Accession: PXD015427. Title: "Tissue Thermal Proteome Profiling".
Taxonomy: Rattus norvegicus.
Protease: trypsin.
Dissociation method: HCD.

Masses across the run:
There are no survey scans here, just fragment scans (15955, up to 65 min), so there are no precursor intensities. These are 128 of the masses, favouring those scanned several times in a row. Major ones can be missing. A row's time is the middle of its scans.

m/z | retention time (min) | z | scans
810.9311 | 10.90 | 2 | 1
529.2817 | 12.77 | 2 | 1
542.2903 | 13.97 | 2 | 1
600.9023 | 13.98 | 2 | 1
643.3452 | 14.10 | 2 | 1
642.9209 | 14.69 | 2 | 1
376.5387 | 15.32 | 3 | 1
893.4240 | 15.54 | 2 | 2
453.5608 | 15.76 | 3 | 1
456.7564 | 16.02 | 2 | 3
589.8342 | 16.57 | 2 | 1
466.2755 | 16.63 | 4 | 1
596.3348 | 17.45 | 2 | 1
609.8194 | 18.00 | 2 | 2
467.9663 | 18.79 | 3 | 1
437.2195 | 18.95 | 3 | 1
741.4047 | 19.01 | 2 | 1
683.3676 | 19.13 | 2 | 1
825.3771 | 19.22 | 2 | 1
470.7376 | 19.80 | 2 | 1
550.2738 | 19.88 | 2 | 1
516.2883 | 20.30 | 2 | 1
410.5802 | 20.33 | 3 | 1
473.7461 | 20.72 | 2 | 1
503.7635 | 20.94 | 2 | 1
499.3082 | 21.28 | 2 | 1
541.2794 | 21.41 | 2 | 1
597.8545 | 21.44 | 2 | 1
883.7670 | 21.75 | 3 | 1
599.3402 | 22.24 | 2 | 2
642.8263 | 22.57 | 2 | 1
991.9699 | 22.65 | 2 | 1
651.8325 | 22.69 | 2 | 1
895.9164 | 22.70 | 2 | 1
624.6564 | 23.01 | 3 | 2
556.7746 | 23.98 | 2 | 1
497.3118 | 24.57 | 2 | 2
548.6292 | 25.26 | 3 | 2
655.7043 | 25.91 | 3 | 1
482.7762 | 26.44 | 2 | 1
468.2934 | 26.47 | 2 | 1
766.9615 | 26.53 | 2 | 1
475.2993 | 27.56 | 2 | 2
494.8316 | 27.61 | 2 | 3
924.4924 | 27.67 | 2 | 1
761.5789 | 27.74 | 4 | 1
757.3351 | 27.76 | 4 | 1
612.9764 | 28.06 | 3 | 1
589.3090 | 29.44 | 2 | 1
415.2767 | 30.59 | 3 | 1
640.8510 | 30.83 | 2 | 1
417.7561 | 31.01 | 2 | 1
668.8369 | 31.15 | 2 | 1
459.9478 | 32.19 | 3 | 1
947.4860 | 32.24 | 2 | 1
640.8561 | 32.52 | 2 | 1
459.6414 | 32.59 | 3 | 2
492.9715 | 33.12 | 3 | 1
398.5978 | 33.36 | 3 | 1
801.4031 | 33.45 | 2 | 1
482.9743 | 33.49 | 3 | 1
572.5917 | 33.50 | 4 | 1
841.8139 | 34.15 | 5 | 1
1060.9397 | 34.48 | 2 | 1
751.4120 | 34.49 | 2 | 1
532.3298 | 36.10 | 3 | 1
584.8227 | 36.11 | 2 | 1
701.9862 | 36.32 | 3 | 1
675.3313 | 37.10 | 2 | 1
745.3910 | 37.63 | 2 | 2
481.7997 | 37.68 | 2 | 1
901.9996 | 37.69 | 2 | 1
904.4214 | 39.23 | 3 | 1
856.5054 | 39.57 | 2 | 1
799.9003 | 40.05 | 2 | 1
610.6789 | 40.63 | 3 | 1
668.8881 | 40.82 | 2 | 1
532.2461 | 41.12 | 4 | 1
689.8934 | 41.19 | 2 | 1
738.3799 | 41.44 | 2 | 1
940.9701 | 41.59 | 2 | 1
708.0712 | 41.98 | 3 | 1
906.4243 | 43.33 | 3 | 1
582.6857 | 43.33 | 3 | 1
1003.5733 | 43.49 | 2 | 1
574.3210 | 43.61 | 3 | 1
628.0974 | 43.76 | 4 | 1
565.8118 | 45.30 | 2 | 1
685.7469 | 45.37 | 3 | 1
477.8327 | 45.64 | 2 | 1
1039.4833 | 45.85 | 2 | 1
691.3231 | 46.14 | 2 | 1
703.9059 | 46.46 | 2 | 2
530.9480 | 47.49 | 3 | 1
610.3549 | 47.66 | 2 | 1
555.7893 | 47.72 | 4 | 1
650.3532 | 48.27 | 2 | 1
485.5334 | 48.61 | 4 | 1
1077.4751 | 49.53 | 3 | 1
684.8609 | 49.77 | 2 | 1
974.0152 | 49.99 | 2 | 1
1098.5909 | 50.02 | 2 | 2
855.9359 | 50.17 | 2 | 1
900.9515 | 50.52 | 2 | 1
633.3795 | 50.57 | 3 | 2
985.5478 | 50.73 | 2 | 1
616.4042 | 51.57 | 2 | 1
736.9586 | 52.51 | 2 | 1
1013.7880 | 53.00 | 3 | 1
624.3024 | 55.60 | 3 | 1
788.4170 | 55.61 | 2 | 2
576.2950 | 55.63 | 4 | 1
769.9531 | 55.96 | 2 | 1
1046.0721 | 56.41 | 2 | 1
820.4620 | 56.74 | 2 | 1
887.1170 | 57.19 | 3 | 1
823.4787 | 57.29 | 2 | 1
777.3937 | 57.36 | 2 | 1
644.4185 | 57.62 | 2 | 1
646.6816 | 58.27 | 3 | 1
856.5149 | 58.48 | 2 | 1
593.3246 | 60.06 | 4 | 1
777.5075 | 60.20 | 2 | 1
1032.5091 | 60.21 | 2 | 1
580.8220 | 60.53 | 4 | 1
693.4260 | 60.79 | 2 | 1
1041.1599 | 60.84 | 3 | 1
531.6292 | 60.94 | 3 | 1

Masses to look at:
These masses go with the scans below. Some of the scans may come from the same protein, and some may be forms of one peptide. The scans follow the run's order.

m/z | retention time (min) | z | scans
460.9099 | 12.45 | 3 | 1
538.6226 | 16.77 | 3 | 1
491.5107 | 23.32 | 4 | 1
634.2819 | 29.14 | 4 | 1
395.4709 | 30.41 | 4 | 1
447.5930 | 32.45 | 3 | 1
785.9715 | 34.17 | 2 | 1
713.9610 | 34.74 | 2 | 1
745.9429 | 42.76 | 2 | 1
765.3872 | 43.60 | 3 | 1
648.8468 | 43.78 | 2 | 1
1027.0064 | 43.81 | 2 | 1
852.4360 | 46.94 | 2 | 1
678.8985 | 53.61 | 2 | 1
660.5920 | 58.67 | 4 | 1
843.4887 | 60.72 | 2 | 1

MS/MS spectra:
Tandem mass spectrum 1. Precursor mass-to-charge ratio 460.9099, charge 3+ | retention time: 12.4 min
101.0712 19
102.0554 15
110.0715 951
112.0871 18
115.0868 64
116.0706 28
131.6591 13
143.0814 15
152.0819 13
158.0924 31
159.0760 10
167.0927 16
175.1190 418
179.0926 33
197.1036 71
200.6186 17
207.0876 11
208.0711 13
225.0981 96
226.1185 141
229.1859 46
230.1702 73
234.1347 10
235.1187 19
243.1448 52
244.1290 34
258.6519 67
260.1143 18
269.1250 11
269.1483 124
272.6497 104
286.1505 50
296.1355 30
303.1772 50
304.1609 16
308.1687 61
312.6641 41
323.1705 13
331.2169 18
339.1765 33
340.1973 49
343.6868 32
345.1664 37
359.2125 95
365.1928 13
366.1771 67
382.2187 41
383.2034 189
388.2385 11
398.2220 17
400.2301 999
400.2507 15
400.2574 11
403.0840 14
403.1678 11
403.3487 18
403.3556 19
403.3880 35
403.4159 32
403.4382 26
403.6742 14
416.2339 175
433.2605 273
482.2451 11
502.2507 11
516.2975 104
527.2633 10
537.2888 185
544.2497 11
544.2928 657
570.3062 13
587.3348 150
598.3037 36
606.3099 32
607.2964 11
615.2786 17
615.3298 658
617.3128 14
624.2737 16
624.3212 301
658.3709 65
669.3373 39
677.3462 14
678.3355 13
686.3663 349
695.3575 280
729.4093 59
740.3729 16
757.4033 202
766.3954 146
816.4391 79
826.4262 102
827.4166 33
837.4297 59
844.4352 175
Marked peaks:
175.1190 y1
303.1772 y2
400.2301 y3
200.6186 y3++
537.2888 y4
269.1483 y4++
624.3212 y5
312.6641 y5++
695.3575 y6
766.3954 y7
837.4297 y8
359.2125 b1
416.2339 b2
544.2928 b3
615.3298 b4
686.3663 b5
757.4033 b6
844.4352 b7
158.0924 y1-NH3
286.1505 y2-NH3
382.2187 y3-H2O
383.2034 y3-NH3
606.3099 y5-H2O
607.2964 y5-NH3
677.3462 y6-H2O
678.3355 y6-NH3
339.1765 y6-H2O++
398.2220 b2-H2O
527.2633 b3-NH3
598.3037 b4-NH3
669.3373 b5-NH3
740.3729 b6-NH3
826.4262 b7-H2O
827.4166 b7-NH3
482.2451 b8-H2O++
331.2169 a1
388.2385 a2
516.2975 a3
587.3348 a4
658.3709 a5
729.4093 a6
816.4391 a7
115.0868 int(AA-CO)
143.0814 int(AA)
159.0760 int(AS)
197.1036 int(SH-CO)
207.0876 int(SH-H2O)
225.0981 int(SH)
226.1185 int(PQ)
235.1187 int(HP)
296.1355 int(ASH)
101.0712 Imm-Q
102.0554 Imm-E
110.0715 Imm-H
112.0871 Imm-R-NH3
230.1702 whole tag
Sequence: [TMT6plex]-EGQAAASHPQR
ID confidence: 99%
Next best: none
Protein: Endoplasmic reticulum metallopeptidase 1 (Ermp1, Q6UPR8)

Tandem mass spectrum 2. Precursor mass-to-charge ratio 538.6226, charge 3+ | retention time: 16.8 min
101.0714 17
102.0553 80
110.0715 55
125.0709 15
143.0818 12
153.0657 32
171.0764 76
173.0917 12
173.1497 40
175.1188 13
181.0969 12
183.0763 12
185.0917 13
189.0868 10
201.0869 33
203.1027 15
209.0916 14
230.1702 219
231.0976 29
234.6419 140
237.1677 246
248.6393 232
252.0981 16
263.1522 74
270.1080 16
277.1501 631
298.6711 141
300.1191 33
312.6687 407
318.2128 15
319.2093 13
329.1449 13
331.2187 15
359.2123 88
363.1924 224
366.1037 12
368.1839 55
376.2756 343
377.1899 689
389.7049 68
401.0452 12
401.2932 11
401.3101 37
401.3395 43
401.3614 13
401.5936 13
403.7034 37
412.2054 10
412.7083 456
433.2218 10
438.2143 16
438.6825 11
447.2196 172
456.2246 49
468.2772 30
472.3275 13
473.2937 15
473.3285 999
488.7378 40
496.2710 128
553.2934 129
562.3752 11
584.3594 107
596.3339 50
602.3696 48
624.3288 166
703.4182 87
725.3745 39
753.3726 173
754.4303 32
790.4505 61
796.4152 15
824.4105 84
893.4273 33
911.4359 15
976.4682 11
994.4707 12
Marked peaks:
376.2756 y1
473.3285 y2
237.1677 y2++
602.3696 y3
703.4182 y4
790.4505 y5
359.2123 b1
496.2710 b2
248.6393 b2++
553.2934 b3
277.1501 b3++
624.3288 b4
312.6687 b4++
753.3726 b5
377.1899 b5++
824.4105 b6
412.7083 b6++
911.4359 b7
456.2246 b7++
584.3594 y3-H2O
368.1839 b5-H2O++
403.7034 b6-H2O++
893.4273 b7-H2O
447.2196 b7-H2O++
994.4707 b8-H2O
331.2187 a1
468.2772 a2
596.3339 a4
725.3745 a5
796.4152 a6
171.0764 int(ST-H2O)
173.0917 int(AE-CO)
183.0763 int(AE-H2O)
189.0868 int(ST)
201.0869 int(AE)
203.1027 int(TE-CO)
231.0976 int(TE)
329.1449 int(GAEA)
102.0553 Imm-E
110.0715 Imm-H
230.1702 whole tag
Sequence: [TMT6plex]-EHGAEASTEPK[TMT6plex]
ID confidence: 99%
Next best: none
Protein: EH domain binding protein 1-like 1 (Ehbp1l1, A0A8I5ZY32)

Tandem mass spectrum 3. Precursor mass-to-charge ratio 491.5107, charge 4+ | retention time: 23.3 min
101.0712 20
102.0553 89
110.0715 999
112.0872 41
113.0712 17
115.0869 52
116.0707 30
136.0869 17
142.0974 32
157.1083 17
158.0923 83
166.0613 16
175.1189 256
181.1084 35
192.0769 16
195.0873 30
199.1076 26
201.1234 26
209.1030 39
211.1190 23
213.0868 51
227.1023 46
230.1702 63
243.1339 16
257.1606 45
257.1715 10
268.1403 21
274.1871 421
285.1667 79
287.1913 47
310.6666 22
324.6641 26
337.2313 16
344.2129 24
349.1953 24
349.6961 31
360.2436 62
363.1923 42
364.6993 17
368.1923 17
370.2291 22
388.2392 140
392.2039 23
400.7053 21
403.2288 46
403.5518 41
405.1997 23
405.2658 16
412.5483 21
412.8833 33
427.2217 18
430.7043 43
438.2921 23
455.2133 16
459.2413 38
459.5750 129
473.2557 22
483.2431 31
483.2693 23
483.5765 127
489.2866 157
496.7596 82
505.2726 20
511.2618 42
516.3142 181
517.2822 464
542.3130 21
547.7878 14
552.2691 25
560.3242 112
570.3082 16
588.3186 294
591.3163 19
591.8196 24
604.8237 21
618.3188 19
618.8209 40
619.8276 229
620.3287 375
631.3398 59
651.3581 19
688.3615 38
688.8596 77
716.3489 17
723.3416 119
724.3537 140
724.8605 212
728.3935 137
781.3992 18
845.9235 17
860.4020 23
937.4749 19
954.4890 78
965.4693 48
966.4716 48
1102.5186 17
Marked peaks:
175.1189 y1
274.1871 y2
403.2288 y3
516.3142 y4
631.3398 y5
728.3935 y6
364.6993 y6++
954.4890 y8
591.3163 y10++
619.8276 y11++
688.3615 y12++
459.2413 y12+++
287.1913 b1
388.2392 b2
517.2822 b3
588.3186 b4
363.1923 b5++
427.2217 b7++
505.2726 b8++
618.3188 b10++
412.5483 b10+++
724.3537 b12++
483.2431 b12+++
157.1083 y1-H2O
158.0923 y1-NH3
257.1606 y2-NH3
370.2291 b2-H2O
570.3082 b4-H2O
496.7596 b8-NH3++
360.2436 a2
489.2866 a3
560.3242 a4
181.1084 int(AH-CO)
195.0873 int(HG)
199.1076 int(PE-CO)
209.1030 int(AH)
213.0868 int(PD)
227.1023 int(PE)
243.1339 int(IE)
285.1667 int(GAR)
455.2133 int(EPDI)
552.2691 int(PEPDI)
102.0553 Imm-E
110.0715 Imm-H
112.0872 Imm-R-NH3
230.1702 whole tag
412.8833 b10+++ isotope
591.8196 y10++ isotope
724.8605 b12++ isotope
Sequence: [TMT6plex]-GTEAHGARPEPDIEVR
ID confidence: 99%
Next best: none
Protein: EH domain binding protein 1-like 1 (Ehbp1l1, A0A8I5ZY32)

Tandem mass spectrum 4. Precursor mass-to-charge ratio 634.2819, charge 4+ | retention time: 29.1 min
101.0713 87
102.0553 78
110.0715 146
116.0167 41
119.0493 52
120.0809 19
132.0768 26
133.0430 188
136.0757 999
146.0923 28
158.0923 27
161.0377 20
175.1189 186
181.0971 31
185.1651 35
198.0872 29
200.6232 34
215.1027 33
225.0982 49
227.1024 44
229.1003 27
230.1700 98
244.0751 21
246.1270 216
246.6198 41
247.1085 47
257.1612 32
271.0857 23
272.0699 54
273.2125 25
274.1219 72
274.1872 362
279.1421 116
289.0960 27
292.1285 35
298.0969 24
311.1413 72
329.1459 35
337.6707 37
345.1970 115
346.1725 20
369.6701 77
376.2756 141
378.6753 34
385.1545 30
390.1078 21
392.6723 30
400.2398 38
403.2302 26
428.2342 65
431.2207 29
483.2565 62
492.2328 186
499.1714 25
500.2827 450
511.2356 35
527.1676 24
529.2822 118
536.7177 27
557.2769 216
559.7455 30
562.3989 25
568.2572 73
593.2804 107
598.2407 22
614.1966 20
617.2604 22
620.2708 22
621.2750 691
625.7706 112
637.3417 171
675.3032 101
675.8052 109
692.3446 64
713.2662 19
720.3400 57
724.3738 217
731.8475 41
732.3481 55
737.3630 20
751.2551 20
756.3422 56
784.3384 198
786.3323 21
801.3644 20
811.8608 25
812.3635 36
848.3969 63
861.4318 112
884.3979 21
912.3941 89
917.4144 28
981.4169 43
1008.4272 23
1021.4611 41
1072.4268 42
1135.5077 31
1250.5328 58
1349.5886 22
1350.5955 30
Marked peaks:
175.1189 y1
274.1872 y2
403.2302 y3
500.2827 y4
637.3417 y5
724.3738 y6
861.4318 y7
431.2207 y7++
1021.4611 y8
511.2356 y8++
1135.5077 y9
568.2572 y9++
1250.5328 y10
625.7706 y10++
675.3032 y11++
731.8475 y12++
811.8608 y13++
345.1970 b1
492.2328 b2
621.2750 b3
784.3384 b4
912.3941 b5
1072.4268 b6
158.0923 y1-NH3
257.1612 y2-NH3
483.2565 y4-NH3
559.7455 y9-NH3++
617.2604 y10-NH3++
428.2342 b2-CH4SO
557.2769 b3-CH4SO
720.3400 b4-CH4SO
848.3969 b5-CH4SO
1008.4272 b6-CH4SO
593.2804 a3
756.3422 a4
884.3979 a5
215.1027 int(VD)
225.0982 int(HS)
227.1024 int(PE)
246.1270 int(C[Carbamidomethyl]I-CO)
274.1219 int(C[Carbamidomethyl]I)
289.0960 int(QC[Carbamidomethyl])
292.1285 int(YQ)
298.0969 int(C[Carbamidomethyl]H)
329.1459 int(VDN)
390.1078 int(DNC[Carbamidomethyl])
499.1714 int(NC[Carbamidomethyl]HS)
527.1676 int(DNC[Carbamidomethyl]H)
101.0713 Imm-Q
102.0553 Imm-E
110.0715 Imm-H
133.0430 Imm-C(cam)
136.0757 Imm-Y
230.1700 whole tag
675.8052 y11++ isotope
732.3481 y12++ isotope
812.3635 y13++ isotope
Sequence: [TMT6plex]-DM[Oxidation]EYQC[Carbamidomethyl]IVDNC[Carbamidomethyl]HSHPEVR
ID confidence: 99%
Next best: none
Protein: Platelet endothelial cell adhesion molecule (Pecam1, Q3SWT0)

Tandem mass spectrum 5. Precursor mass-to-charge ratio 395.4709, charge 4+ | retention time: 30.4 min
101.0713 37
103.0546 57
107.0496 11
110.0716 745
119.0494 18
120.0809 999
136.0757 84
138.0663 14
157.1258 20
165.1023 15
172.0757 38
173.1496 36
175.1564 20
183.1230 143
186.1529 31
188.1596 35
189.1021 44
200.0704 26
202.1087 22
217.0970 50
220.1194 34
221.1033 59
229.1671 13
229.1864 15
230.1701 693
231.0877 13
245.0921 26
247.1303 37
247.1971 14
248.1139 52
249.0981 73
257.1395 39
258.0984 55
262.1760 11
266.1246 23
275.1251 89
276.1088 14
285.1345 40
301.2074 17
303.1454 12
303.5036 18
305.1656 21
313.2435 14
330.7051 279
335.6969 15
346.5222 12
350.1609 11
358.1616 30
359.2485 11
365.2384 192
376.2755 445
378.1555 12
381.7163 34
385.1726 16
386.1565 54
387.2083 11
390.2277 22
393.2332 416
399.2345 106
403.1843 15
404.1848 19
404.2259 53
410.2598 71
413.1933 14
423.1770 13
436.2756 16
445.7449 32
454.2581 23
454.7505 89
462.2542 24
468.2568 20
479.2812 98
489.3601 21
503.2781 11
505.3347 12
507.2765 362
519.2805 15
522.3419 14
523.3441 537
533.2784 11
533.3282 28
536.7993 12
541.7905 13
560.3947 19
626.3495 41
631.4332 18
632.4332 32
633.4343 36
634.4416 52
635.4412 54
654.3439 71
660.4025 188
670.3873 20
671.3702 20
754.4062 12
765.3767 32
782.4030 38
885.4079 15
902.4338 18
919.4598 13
Marked peaks:
376.2755 y1
523.3441 y2
262.1760 y2++
660.4025 y3
330.7051 y3++
399.2345 y4++
536.7993 y6++
393.2332 b1
507.2765 b2
654.3439 b3
782.4030 b4
919.4598 b5
359.2485 y1-NH3
505.3347 y2-H2O
454.7505 y5-NH3++
765.3767 b4-NH3
902.4338 b5-NH3
365.2384 a1
479.2812 a2
626.3495 a3
754.4062 a4
247.1303 int(HH-CO)
257.1395 int(HF-CO)
266.1246 int(QH)
275.1251 int(HH)
285.1345 int(HF)
403.1843 int(QHH)
413.1933 int(FQH)
101.0713 Imm-Q
110.0716 Imm-H
120.0809 Imm-F
136.0757 Imm-Y
230.1701 whole tag
Sequence: [TMT6plex]-YNFQHHFK[TMT6plex]
ID confidence: 99%
Next best: none
Protein: Inter alpha-trypsin inhibitor, heavy chain 4 (Itih4, F7EYF5)

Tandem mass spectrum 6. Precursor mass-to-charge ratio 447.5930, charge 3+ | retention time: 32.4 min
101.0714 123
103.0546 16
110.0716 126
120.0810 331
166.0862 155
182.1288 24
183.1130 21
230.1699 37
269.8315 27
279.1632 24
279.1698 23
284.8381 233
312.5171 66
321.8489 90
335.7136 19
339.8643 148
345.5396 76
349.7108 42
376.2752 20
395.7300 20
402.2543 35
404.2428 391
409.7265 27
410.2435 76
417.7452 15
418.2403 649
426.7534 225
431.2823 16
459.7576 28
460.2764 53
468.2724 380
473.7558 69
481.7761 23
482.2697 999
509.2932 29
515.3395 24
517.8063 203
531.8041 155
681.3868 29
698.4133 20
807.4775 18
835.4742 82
Marked peaks:
166.0862 y1
279.1698 y2
698.4133 b4
349.7108 b4++
835.4742 b5
418.2403 b5++
482.2697 b6++
531.8041 b7++
681.3868 b4-NH3
409.7265 b5-NH3++
473.7558 b6-NH3++
807.4775 a5
101.0714 Imm-Q
110.0716 Imm-H
120.0810 Imm-F
230.1699 whole tag
Sequence: [TMT6plex]-SRPQHQVLF
ID confidence: 98%
Next best: none
Protein: Platelet endothelial cell adhesion molecule (Pecam1, Q3SWT0)

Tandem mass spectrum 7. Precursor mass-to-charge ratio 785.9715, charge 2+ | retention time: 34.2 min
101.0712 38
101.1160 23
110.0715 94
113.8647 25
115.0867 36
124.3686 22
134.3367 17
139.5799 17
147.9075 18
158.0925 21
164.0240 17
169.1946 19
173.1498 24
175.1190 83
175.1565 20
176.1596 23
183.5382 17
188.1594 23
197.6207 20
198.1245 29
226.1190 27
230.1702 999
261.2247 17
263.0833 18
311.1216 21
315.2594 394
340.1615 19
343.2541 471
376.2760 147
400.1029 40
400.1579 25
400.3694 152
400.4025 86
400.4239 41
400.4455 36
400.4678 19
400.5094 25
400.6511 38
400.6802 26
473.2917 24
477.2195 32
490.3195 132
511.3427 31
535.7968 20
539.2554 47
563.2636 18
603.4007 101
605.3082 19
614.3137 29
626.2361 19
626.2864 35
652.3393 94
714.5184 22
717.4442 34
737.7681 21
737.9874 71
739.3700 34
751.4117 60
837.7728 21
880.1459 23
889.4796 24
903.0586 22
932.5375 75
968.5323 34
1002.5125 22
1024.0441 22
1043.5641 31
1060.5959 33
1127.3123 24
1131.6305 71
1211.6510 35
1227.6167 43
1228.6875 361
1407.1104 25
Marked peaks:
376.2760 y1
490.3195 y2
603.4007 y3
717.4442 y4
932.5375 y7
1060.5959 y8
1131.6305 y9
1228.6875 y10
343.2541 b1
511.3427 b3
968.5323 b8
473.2917 y2-NH3
1043.5641 y8-NH3
1211.6510 y10-NH3
315.2594 a1
101.0712 Imm-Q
230.1702 whole tag
Sequence: [TMT6plex]-IPAQGGTNINK[TMT6plex]
ID confidence: 99%
Next best: none
Protein: Inter alpha-trypsin inhibitor, heavy chain 4 (Itih4, F7EYF5)

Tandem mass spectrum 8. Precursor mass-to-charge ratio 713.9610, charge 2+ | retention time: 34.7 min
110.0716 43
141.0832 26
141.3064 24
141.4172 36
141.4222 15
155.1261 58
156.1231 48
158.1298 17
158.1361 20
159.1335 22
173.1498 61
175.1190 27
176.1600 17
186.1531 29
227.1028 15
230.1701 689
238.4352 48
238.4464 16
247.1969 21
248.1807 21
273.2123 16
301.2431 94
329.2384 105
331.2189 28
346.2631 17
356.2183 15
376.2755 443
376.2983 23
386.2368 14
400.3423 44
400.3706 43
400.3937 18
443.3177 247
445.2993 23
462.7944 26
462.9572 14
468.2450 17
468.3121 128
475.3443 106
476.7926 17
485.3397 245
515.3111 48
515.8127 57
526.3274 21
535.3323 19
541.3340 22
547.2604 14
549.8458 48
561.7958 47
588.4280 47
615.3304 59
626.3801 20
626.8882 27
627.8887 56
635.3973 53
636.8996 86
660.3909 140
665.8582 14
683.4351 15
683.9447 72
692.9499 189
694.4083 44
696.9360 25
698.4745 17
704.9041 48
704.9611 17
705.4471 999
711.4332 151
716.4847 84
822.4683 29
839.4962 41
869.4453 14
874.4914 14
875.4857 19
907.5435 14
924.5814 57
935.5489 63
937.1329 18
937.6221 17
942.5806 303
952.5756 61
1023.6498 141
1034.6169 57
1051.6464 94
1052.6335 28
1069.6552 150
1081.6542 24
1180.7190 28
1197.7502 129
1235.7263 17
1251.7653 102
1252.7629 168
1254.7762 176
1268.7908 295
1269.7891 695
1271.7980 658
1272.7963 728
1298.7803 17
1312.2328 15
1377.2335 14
Marked peaks:
376.2755 y1
475.3443 y2
588.4280 y3
716.4847 y4
942.5806 y6
549.8458 y7++
329.2384 b1
485.3397 b2
711.4332 b4
356.2183 b4++
839.4962 b5
952.5756 b6
476.7926 b6++
1051.6464 b7
526.3274 b7++
698.4745 y4-H2O
462.7944 y6-H2O++
1081.6542 y7-NH3
541.3340 y7-NH3++
468.3121 b2-NH3
694.4083 b4-NH3
822.4683 b5-NH3
935.5489 b6-NH3
1034.6169 b7-NH3
301.2431 a1
683.4351 a4
924.5814 a6
1023.6498 a7
704.9611 prec-H2O++
705.4471 prec-NH3++
468.2450 int(PEQL)
230.1701 whole tag
Sequence: [TMT6plex]-VRPEQLVK[TMT6plex]
ID confidence: 99%
Next best: none
Protein: Inter alpha-trypsin inhibitor, heavy chain 4 (Itih4, F7EYF5)

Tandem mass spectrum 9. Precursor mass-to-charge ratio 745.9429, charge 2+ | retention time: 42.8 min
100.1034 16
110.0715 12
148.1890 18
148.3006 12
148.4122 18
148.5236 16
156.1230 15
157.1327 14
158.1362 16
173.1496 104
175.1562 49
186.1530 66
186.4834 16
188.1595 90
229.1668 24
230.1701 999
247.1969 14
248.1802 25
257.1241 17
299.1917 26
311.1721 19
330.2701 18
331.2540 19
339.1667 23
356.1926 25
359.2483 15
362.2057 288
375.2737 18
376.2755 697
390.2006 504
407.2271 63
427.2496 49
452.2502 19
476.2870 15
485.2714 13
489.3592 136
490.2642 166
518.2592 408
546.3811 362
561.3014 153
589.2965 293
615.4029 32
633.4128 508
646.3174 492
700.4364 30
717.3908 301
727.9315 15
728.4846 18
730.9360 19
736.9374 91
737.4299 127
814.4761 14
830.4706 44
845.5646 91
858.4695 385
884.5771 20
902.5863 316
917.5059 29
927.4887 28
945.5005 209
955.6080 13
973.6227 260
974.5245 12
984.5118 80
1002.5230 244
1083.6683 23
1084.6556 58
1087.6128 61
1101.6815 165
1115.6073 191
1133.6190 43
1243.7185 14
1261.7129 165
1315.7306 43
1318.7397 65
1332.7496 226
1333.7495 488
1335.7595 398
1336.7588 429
Marked peaks:
376.2755 y1
489.3592 y2
546.3811 y3
633.4128 y4
845.5646 y6
902.5863 y7
973.6227 y8
1101.6815 y9
390.2006 b1
518.2592 b2
589.2965 b3
646.3174 b4
858.4695 b6
945.5005 b7
1002.5230 b8
1115.6073 b9
359.2483 y1-NH3
615.4029 y4-H2O
728.4846 y5-H2O
884.5771 y7-H2O
955.6080 y8-H2O
1083.6683 y9-H2O
1084.6556 y9-NH3
927.4887 b7-H2O
984.5118 b8-H2O
362.2057 a1
490.2642 a2
561.3014 a3
830.4706 a6
917.5059 a7
974.5245 a8
1087.6128 a9
736.9374 prec-H2O++
737.4299 prec-NH3++
257.1241 int(QAG)
356.1926 int(QAGV)
230.1701 whole tag
Sequence: [TMT6plex]-C[Carbamidomethyl]QAGVLSGIK[TMT6plex]
ID confidence: 99%
Next best: none
Protein: Platelet endothelial cell adhesion molecule (Pecam1, Q3SWT0)

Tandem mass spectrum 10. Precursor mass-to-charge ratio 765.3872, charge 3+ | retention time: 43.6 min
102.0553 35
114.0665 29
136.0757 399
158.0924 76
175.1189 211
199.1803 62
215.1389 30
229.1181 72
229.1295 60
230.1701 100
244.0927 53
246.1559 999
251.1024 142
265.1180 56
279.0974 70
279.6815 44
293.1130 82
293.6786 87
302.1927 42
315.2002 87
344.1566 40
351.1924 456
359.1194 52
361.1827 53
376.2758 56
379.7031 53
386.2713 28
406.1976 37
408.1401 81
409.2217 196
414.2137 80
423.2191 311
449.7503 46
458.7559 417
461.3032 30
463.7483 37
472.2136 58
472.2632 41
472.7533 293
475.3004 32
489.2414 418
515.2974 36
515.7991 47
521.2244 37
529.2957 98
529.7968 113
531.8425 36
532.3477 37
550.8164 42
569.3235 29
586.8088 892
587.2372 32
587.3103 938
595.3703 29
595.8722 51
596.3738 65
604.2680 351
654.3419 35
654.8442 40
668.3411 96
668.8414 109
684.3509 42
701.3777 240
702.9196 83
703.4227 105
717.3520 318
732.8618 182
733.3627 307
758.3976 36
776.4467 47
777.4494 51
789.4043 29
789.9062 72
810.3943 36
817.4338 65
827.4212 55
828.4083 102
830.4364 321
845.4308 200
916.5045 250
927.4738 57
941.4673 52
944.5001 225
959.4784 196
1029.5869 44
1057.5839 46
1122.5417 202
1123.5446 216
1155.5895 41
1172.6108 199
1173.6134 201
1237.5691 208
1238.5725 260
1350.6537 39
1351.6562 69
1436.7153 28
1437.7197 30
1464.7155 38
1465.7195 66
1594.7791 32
Marked peaks:
175.1189 y1
246.1559 y2
361.1827 y3
489.2414 y4
604.2680 y5
717.3520 y6
830.4364 y7
959.4784 y8
1122.5417 y9
1237.5691 y10
1350.6537 y11
386.2713 b1
293.6786 b3++
701.3777 b4
351.1924 b4++
758.3976 b5
379.7031 b5++
845.4308 b6
423.2191 b6++
944.5001 b7
472.7533 b7++
1057.5839 b8
529.2957 b8++
1172.6108 b9
586.8088 b9++
668.3411 b10++
1464.7155 b11
732.8618 b11++
789.4043 b12++
158.0924 y1-NH3
229.1295 y2-NH3
344.1566 y3-NH3
472.2136 y4-NH3
587.2372 y5-NH3
941.4673 y8-H2O
569.3235 b3-NH3
684.3509 b4-NH3
827.4212 b6-H2O
828.4083 b6-NH3
414.2137 b6-H2O++
927.4738 b7-NH3
463.7483 b7-H2O++
1155.5895 b9-NH3
817.4338 a6
916.5045 a7
1029.5869 a8
1436.7153 a11
229.1181 int(ID)
244.0927 int(DQ)
251.1024 int(DY-CO)
265.1180 int(YE-CO)
279.0974 int(DY)
293.1130 int(YE)
359.1194 int(DQD)
406.1976 int(YEL)
408.1401 int(DYE)
521.2244 int(IDYE)
102.0553 Imm-E
136.0757 Imm-Y
230.1701 whole tag
529.7968 b8++ isotope
587.3103 b9++ isotope
668.8414 b10++ isotope
733.3627 b11++ isotope
1123.5446 y9 isotope
1173.6134 b9 isotope
1238.5725 y10 isotope
1437.7197 a11 isotope
1465.7195 b11 isotope
Sequence: [TMT6plex]-RAEDGSVIDYELIDQDAR
ID confidence: 99%
Next best: none
Protein: Annexin A2 (Anxa2, Q07936)

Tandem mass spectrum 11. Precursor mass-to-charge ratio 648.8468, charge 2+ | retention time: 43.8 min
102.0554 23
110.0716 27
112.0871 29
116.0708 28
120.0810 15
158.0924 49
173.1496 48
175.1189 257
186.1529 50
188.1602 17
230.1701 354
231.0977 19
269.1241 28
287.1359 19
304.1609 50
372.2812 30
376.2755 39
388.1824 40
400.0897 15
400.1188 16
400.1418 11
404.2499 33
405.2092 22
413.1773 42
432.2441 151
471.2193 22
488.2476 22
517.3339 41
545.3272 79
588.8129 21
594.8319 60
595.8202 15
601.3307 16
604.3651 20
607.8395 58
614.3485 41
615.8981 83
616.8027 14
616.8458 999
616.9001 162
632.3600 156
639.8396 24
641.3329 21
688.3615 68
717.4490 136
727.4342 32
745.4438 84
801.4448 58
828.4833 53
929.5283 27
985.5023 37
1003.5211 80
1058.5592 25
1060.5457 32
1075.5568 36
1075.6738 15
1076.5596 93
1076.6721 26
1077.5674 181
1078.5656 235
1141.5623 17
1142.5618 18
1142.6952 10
Marked peaks:
175.1189 y1
304.1609 y2
405.2092 y3
432.2441 b1
545.3272 b2
632.3600 b3
745.4438 b4
158.0924 y1-NH3
287.1359 y2-NH3
388.1824 y3-NH3
488.2476 y4-CH4SO
601.3307 y5-CH4SO
688.3615 y6-CH4SO
801.4448 y7-CH4SO
614.3485 b3-H2O
727.4342 b4-H2O
828.4833 b5-CH4SO
929.5283 b6-CH4SO
404.2499 a1
517.3339 a2
604.3651 a3
717.4490 a4
616.8458 prec-CH4SO++
639.8396 prec-H2O++
102.0554 Imm-E
112.0871 Imm-R-NH3
230.1701 whole tag
Sequence: [TMT6plex]-W[Oxidation]ISIM[Oxidation]TER
ID confidence: 90%
Next best: none
Protein: Annexin A2 (Anxa2, Q07936)

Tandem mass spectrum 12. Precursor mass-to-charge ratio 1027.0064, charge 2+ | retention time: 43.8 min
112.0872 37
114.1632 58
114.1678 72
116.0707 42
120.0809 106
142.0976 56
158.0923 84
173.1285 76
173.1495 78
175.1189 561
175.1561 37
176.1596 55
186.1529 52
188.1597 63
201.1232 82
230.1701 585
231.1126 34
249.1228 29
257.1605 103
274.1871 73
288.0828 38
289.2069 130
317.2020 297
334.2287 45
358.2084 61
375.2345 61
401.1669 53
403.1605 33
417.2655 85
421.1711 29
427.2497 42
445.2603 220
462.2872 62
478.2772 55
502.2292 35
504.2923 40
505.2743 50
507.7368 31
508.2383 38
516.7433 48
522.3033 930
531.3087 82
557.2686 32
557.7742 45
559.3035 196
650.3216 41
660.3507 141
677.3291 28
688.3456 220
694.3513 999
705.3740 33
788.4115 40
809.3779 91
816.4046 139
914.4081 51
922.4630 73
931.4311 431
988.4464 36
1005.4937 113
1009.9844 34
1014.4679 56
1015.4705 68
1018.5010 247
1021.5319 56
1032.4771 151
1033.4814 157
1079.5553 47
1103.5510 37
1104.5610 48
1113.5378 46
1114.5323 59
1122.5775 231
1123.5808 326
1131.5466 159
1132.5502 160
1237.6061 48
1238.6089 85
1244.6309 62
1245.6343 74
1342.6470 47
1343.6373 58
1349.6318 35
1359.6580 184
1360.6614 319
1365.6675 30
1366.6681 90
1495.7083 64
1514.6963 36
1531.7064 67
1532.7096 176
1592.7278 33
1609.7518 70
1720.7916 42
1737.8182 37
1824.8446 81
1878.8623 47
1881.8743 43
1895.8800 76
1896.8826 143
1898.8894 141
Marked peaks:
175.1189 y1
274.1871 y2
375.2345 y3
522.3033 y4
694.3513 y6
809.3779 y7
922.4630 y8
1021.5319 y9
1122.5775 y10
1237.6061 y11
1365.6675 y12
317.2020 b1
445.2603 b2
559.3035 b3
688.3456 b4
816.4046 b5
931.4311 b6
1032.4771 b7
1131.5466 b8
1244.6309 b9
1359.6580 b10
1531.7064 b12
158.0923 y1-NH3
257.1605 y2-NH3
358.2084 y3-NH3
504.2923 y4-H2O
505.2743 y4-NH3
677.3291 y6-NH3
1104.5610 y10-H2O
427.2497 b2-H2O
914.4081 b6-NH3
1014.4679 b7-H2O
1113.5378 b8-H2O
289.2069 a1
417.2655 a2
531.3087 a3
660.3507 a4
788.4115 a5
1103.5510 a8
173.1285 int(TV-CO)
201.1232 int(TV)
231.1126 int(FT-H2O)
249.1228 int(FT)
288.0828 int(DGD)
401.1669 int(LDGD)
421.1711 int(GDFT)
112.0872 Imm-R-NH3
120.0809 Imm-F
230.1701 whole tag
1015.4705 b7-H2O isotope
1033.4814 b7 isotope
1114.5323 b8-H2O isotope
1132.5502 b8 isotope
1245.6343 b9 isotope
Sequence: [TMT6plex]-SQNEQDTVLDGDFTVR
ID confidence: 99%
Next best: none
Protein: Inter alpha-trypsin inhibitor, heavy chain 4 (Itih4, F7EYF5)

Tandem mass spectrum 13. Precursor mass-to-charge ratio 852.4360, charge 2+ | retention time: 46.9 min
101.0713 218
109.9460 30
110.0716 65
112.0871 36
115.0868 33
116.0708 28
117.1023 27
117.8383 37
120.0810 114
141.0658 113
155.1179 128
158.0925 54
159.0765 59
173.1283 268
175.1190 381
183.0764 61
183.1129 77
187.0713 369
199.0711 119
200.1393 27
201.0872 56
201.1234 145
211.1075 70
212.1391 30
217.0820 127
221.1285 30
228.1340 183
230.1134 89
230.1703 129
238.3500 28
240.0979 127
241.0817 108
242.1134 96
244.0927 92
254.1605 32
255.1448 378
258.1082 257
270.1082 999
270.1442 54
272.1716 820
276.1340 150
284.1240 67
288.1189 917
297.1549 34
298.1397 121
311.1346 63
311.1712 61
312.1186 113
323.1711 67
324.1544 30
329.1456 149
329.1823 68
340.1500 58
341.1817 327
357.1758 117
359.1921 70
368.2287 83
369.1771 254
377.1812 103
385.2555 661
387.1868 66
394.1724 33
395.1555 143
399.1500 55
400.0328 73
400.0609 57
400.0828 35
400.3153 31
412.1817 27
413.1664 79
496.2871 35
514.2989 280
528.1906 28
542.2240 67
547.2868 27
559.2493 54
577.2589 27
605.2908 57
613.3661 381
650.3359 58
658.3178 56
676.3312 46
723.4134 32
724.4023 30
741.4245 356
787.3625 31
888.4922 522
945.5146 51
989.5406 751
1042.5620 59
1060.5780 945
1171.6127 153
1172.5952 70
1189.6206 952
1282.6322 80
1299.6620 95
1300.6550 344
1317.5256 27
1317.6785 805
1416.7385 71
Marked peaks:
175.1190 y1
272.1716 y2
385.2555 y3
514.2989 y4
613.3661 y5
741.4245 y6
888.4922 y7
989.5406 y8
1060.5780 y9
1189.6206 y10
1317.6785 y11
1416.7385 y12
187.0713 b2
288.1189 b3
387.1868 b4
158.0925 y1-NH3
254.1605 y2-H2O
255.1448 y2-NH3
368.2287 y3-NH3
496.2871 y4-H2O
723.4134 y6-H2O
724.4023 y6-NH3
1042.5620 y9-H2O
1171.6127 y10-H2O
1172.5952 y10-NH3
1299.6620 y11-H2O
1300.6550 y11-NH3
650.3359 y11-H2O++
270.1082 b3-H2O
369.1771 b4-H2O
159.0765 a2
359.1921 a4
173.1283 int(TV-CO)
183.0764 int(EA-H2O)
183.1129 int(TV-H2O)
199.0711 int(DT-H2O)
200.1393 int(VQ-CO)
201.0872 int(EA)
201.1234 int(TV)
217.0820 int(DT)
228.1340 int(VQ)
230.1134 int(QE-CO)
240.0979 int(QE-H2O)
258.1082 int(QE)
276.1340 int(FQ)
311.1346 int(QEA-H2O)
311.1712 int(TVQ-H2O)
329.1456 int(QEA)
329.1823 int(TVQ)
357.1758 int(VQE)
377.1812 int(TFQ)
101.0713 Imm-Q
112.0871 Imm-R-NH3
120.0810 Imm-F
Sequence: ADTVQEATFQVELPR
ID confidence: 99%
Next best: none
Protein: Inter alpha-trypsin inhibitor, heavy chain 4 (Itih4, F7EYF5)

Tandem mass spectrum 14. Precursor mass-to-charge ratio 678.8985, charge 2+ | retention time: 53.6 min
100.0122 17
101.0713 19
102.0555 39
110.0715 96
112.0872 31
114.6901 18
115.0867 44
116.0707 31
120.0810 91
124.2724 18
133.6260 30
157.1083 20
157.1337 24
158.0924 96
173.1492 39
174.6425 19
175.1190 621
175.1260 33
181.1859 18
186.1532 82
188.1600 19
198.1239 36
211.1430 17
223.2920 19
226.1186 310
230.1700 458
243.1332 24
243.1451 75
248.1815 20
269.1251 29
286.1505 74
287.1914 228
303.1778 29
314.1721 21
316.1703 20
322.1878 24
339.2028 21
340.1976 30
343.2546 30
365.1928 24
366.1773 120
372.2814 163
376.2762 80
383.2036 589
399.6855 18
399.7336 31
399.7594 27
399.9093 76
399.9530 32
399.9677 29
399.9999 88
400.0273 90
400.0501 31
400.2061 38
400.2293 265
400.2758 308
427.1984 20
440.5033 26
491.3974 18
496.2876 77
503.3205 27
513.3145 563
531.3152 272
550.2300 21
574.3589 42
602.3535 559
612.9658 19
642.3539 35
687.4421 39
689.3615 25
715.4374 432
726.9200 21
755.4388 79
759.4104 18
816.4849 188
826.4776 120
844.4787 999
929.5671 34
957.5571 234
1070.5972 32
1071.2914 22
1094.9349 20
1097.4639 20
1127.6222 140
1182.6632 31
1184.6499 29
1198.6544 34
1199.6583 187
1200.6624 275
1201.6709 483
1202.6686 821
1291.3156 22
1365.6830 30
Marked peaks:
175.1190 y1
303.1778 y2
400.2293 y3
513.3145 y4
642.3539 y5
755.4388 y6
826.4776 y7
1070.5972 y9
287.1914 b1
400.2758 b2
531.3152 b3
602.3535 b4
715.4374 b5
844.4787 b6
957.5571 b7
1182.6632 b9
157.1083 y1-H2O
158.0924 y1-NH3
286.1505 y2-NH3
383.2036 y3-NH3
496.2876 y4-NH3
372.2814 a2
503.3205 a3
574.3589 a4
687.4421 a5
816.4849 a6
929.5671 a7
198.1239 int(PQ-CO)
211.1430 int(LP)
226.1186 int(PQ)
243.1332 int(LE)
314.1721 int(ALE)
316.1703 int(LMA)
339.2028 int(LPQ)
101.0713 Imm-Q
102.0555 Imm-E
112.0872 Imm-R-NH3
230.1700 whole tag
Sequence: [TMT6plex]-GLMALELPQR
ID confidence: 99%
Next best: none
Protein: Nuclear pore complex protein Nup88 (Nup88, O08658)

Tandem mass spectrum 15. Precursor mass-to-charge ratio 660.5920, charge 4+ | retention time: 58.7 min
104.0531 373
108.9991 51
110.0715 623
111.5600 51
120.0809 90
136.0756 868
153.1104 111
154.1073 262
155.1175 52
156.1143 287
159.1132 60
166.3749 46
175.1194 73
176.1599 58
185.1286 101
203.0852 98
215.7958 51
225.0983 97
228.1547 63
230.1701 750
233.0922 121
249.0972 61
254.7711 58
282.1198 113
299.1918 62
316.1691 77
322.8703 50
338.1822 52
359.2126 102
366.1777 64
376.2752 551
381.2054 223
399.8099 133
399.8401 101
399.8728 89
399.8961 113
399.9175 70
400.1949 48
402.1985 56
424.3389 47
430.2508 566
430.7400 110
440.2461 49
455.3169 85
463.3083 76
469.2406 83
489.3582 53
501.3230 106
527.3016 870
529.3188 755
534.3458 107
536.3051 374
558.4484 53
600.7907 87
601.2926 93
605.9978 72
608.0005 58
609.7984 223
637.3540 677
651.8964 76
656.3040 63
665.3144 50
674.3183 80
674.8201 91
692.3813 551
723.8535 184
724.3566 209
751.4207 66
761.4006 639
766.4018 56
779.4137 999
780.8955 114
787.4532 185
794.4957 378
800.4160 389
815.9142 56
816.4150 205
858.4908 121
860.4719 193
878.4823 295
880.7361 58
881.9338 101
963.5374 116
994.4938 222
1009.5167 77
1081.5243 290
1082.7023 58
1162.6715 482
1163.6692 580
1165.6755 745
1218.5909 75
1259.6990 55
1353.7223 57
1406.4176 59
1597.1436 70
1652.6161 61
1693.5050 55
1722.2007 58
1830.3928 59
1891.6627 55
Marked peaks:
376.2752 y1
536.3051 y2
637.3540 y3
800.4160 y4
469.2406 y5++
994.4938 y6
1081.5243 y7
1218.5909 y8
609.7984 y8++
674.3183 y9++
723.8535 y10++
815.9142 y12++
359.2126 b1
430.2508 b2
529.3188 b3
692.3813 b4
779.4137 b5
878.4823 b6
1009.5167 b7
600.7907 y8-H2O++
665.3144 y9-H2O++
761.4006 b5-H2O
860.4719 b6-H2O
501.3230 a3
751.4207 a5
185.1286 int(AL)
203.0852 int(MA)
225.0983 int(HS)
282.1198 int(HSG)
316.1691 int(MAL)
366.1777 int(VEH)
104.0531 Imm-M
110.0715 Imm-H
136.0756 Imm-Y
230.1701 whole tag
601.2926 y8-H2O++ isotope
674.8201 y9++ isotope
724.3566 y10++ isotope
Sequence: [TMT6plex]-EAVYSVMALVEHSGHYTC[Carbamidomethyl]K[TMT6plex]
ID confidence: 99%
Next best: none
Protein: Platelet endothelial cell adhesion molecule (Pecam1, Q3SWT0)

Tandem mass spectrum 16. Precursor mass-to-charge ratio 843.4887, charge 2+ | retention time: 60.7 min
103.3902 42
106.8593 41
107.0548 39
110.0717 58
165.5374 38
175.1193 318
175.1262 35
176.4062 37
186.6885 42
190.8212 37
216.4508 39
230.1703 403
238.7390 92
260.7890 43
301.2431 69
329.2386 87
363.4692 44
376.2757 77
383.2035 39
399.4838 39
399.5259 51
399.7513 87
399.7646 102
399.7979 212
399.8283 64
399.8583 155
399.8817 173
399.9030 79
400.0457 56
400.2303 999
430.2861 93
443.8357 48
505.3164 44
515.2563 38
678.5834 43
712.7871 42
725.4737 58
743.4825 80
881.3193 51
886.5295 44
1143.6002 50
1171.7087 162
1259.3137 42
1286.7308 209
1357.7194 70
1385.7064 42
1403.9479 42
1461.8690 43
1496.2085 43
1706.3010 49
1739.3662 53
Marked peaks:
175.1193 y1
400.2303 y3
515.2563 y4
1143.6002 y10
1357.7194 y12
329.2386 b1
430.2861 b2
743.4825 b5
1171.7087 b9
1286.7308 b10
383.2035 y3-NH3
725.4737 b5-H2O
301.2431 a1
230.1703 whole tag
Sequence: [TMT6plex]-VTISLLSLDDPQR
ID confidence: 99%
Next best: none
Protein: Inter alpha-trypsin inhibitor, heavy chain 4 (Itih4, F7EYF5)

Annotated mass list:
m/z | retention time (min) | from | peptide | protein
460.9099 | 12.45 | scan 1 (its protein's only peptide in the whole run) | [TMT6plex]-EGQAAASHPQR | Ermp1 (rests on one peptide)
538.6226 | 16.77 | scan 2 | [TMT6plex]-EHGAEASTEPK[TMT6plex] | Ehbp1l1
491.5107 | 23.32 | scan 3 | [TMT6plex]-GTEAHGARPEPDIEVR | Ehbp1l1
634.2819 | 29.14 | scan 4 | [TMT6plex]-DM[Oxidation]EYQC[Carbamidomethyl]IVDNC[Carbamidomethyl]HSHPEVR | Pecam1
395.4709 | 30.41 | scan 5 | [TMT6plex]-YNFQHHFK[TMT6plex] | Itih4
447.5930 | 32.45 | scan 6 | [TMT6plex]-SRPQHQVLF | Pecam1
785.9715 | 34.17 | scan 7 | [TMT6plex]-IPAQGGTNINK[TMT6plex] | Itih4
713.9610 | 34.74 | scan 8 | [TMT6plex]-VRPEQLVK[TMT6plex] | Itih4
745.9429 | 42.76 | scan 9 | [TMT6plex]-C[Carbamidomethyl]QAGVLSGIK[TMT6plex] | Pecam1
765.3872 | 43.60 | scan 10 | [TMT6plex]-RAEDGSVIDYELIDQDAR | Anxa2
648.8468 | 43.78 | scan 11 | [TMT6plex]-W[Oxidation]ISIM[Oxidation]TER | Anxa2
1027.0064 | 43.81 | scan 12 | [TMT6plex]-SQNEQDTVLDGDFTVR | Itih4
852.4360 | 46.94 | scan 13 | ADTVQEATFQVELPR | Itih4
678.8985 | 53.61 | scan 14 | [TMT6plex]-GLMALELPQR | Nup88
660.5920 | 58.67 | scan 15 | [TMT6plex]-EAVYSVMALVEHSGHYTC[Carbamidomethyl]K[TMT6plex] | Pecam1
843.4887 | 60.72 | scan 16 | [TMT6plex]-VTISLLSLDDPQR | Itih4

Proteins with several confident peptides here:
- Scans 2 and 3: 2 peptides of EH domain binding protein 1-like 1 (Ehbp1l1, A0A8I5ZY32). These scans cover residues 362-377 and 1350-1360 of its 1711 residues.
- Scans 4, 6, 9 and 15: 4 peptides of Platelet endothelial cell adhesion molecule (Pecam1, Q3SWT0). These scans cover residues 57-65, 195-204, 276-294 and 460-477 of its 678 residues.
- Scans 5, 7, 8, 12, 13 and 16: 6 peptides of Inter alpha-trypsin inhibitor, heavy chain 4 (Itih4, F7EYF5). These scans cover residues 61-75, 163-170, 225-240, 344-354, 480-487 and 852-864 of its 933 residues.
- Scans 10 and 11: 2 peptides of Annexin A2 (Anxa2, Q07936). These scans cover residues 179-196 and 213-220 of its 339 residues.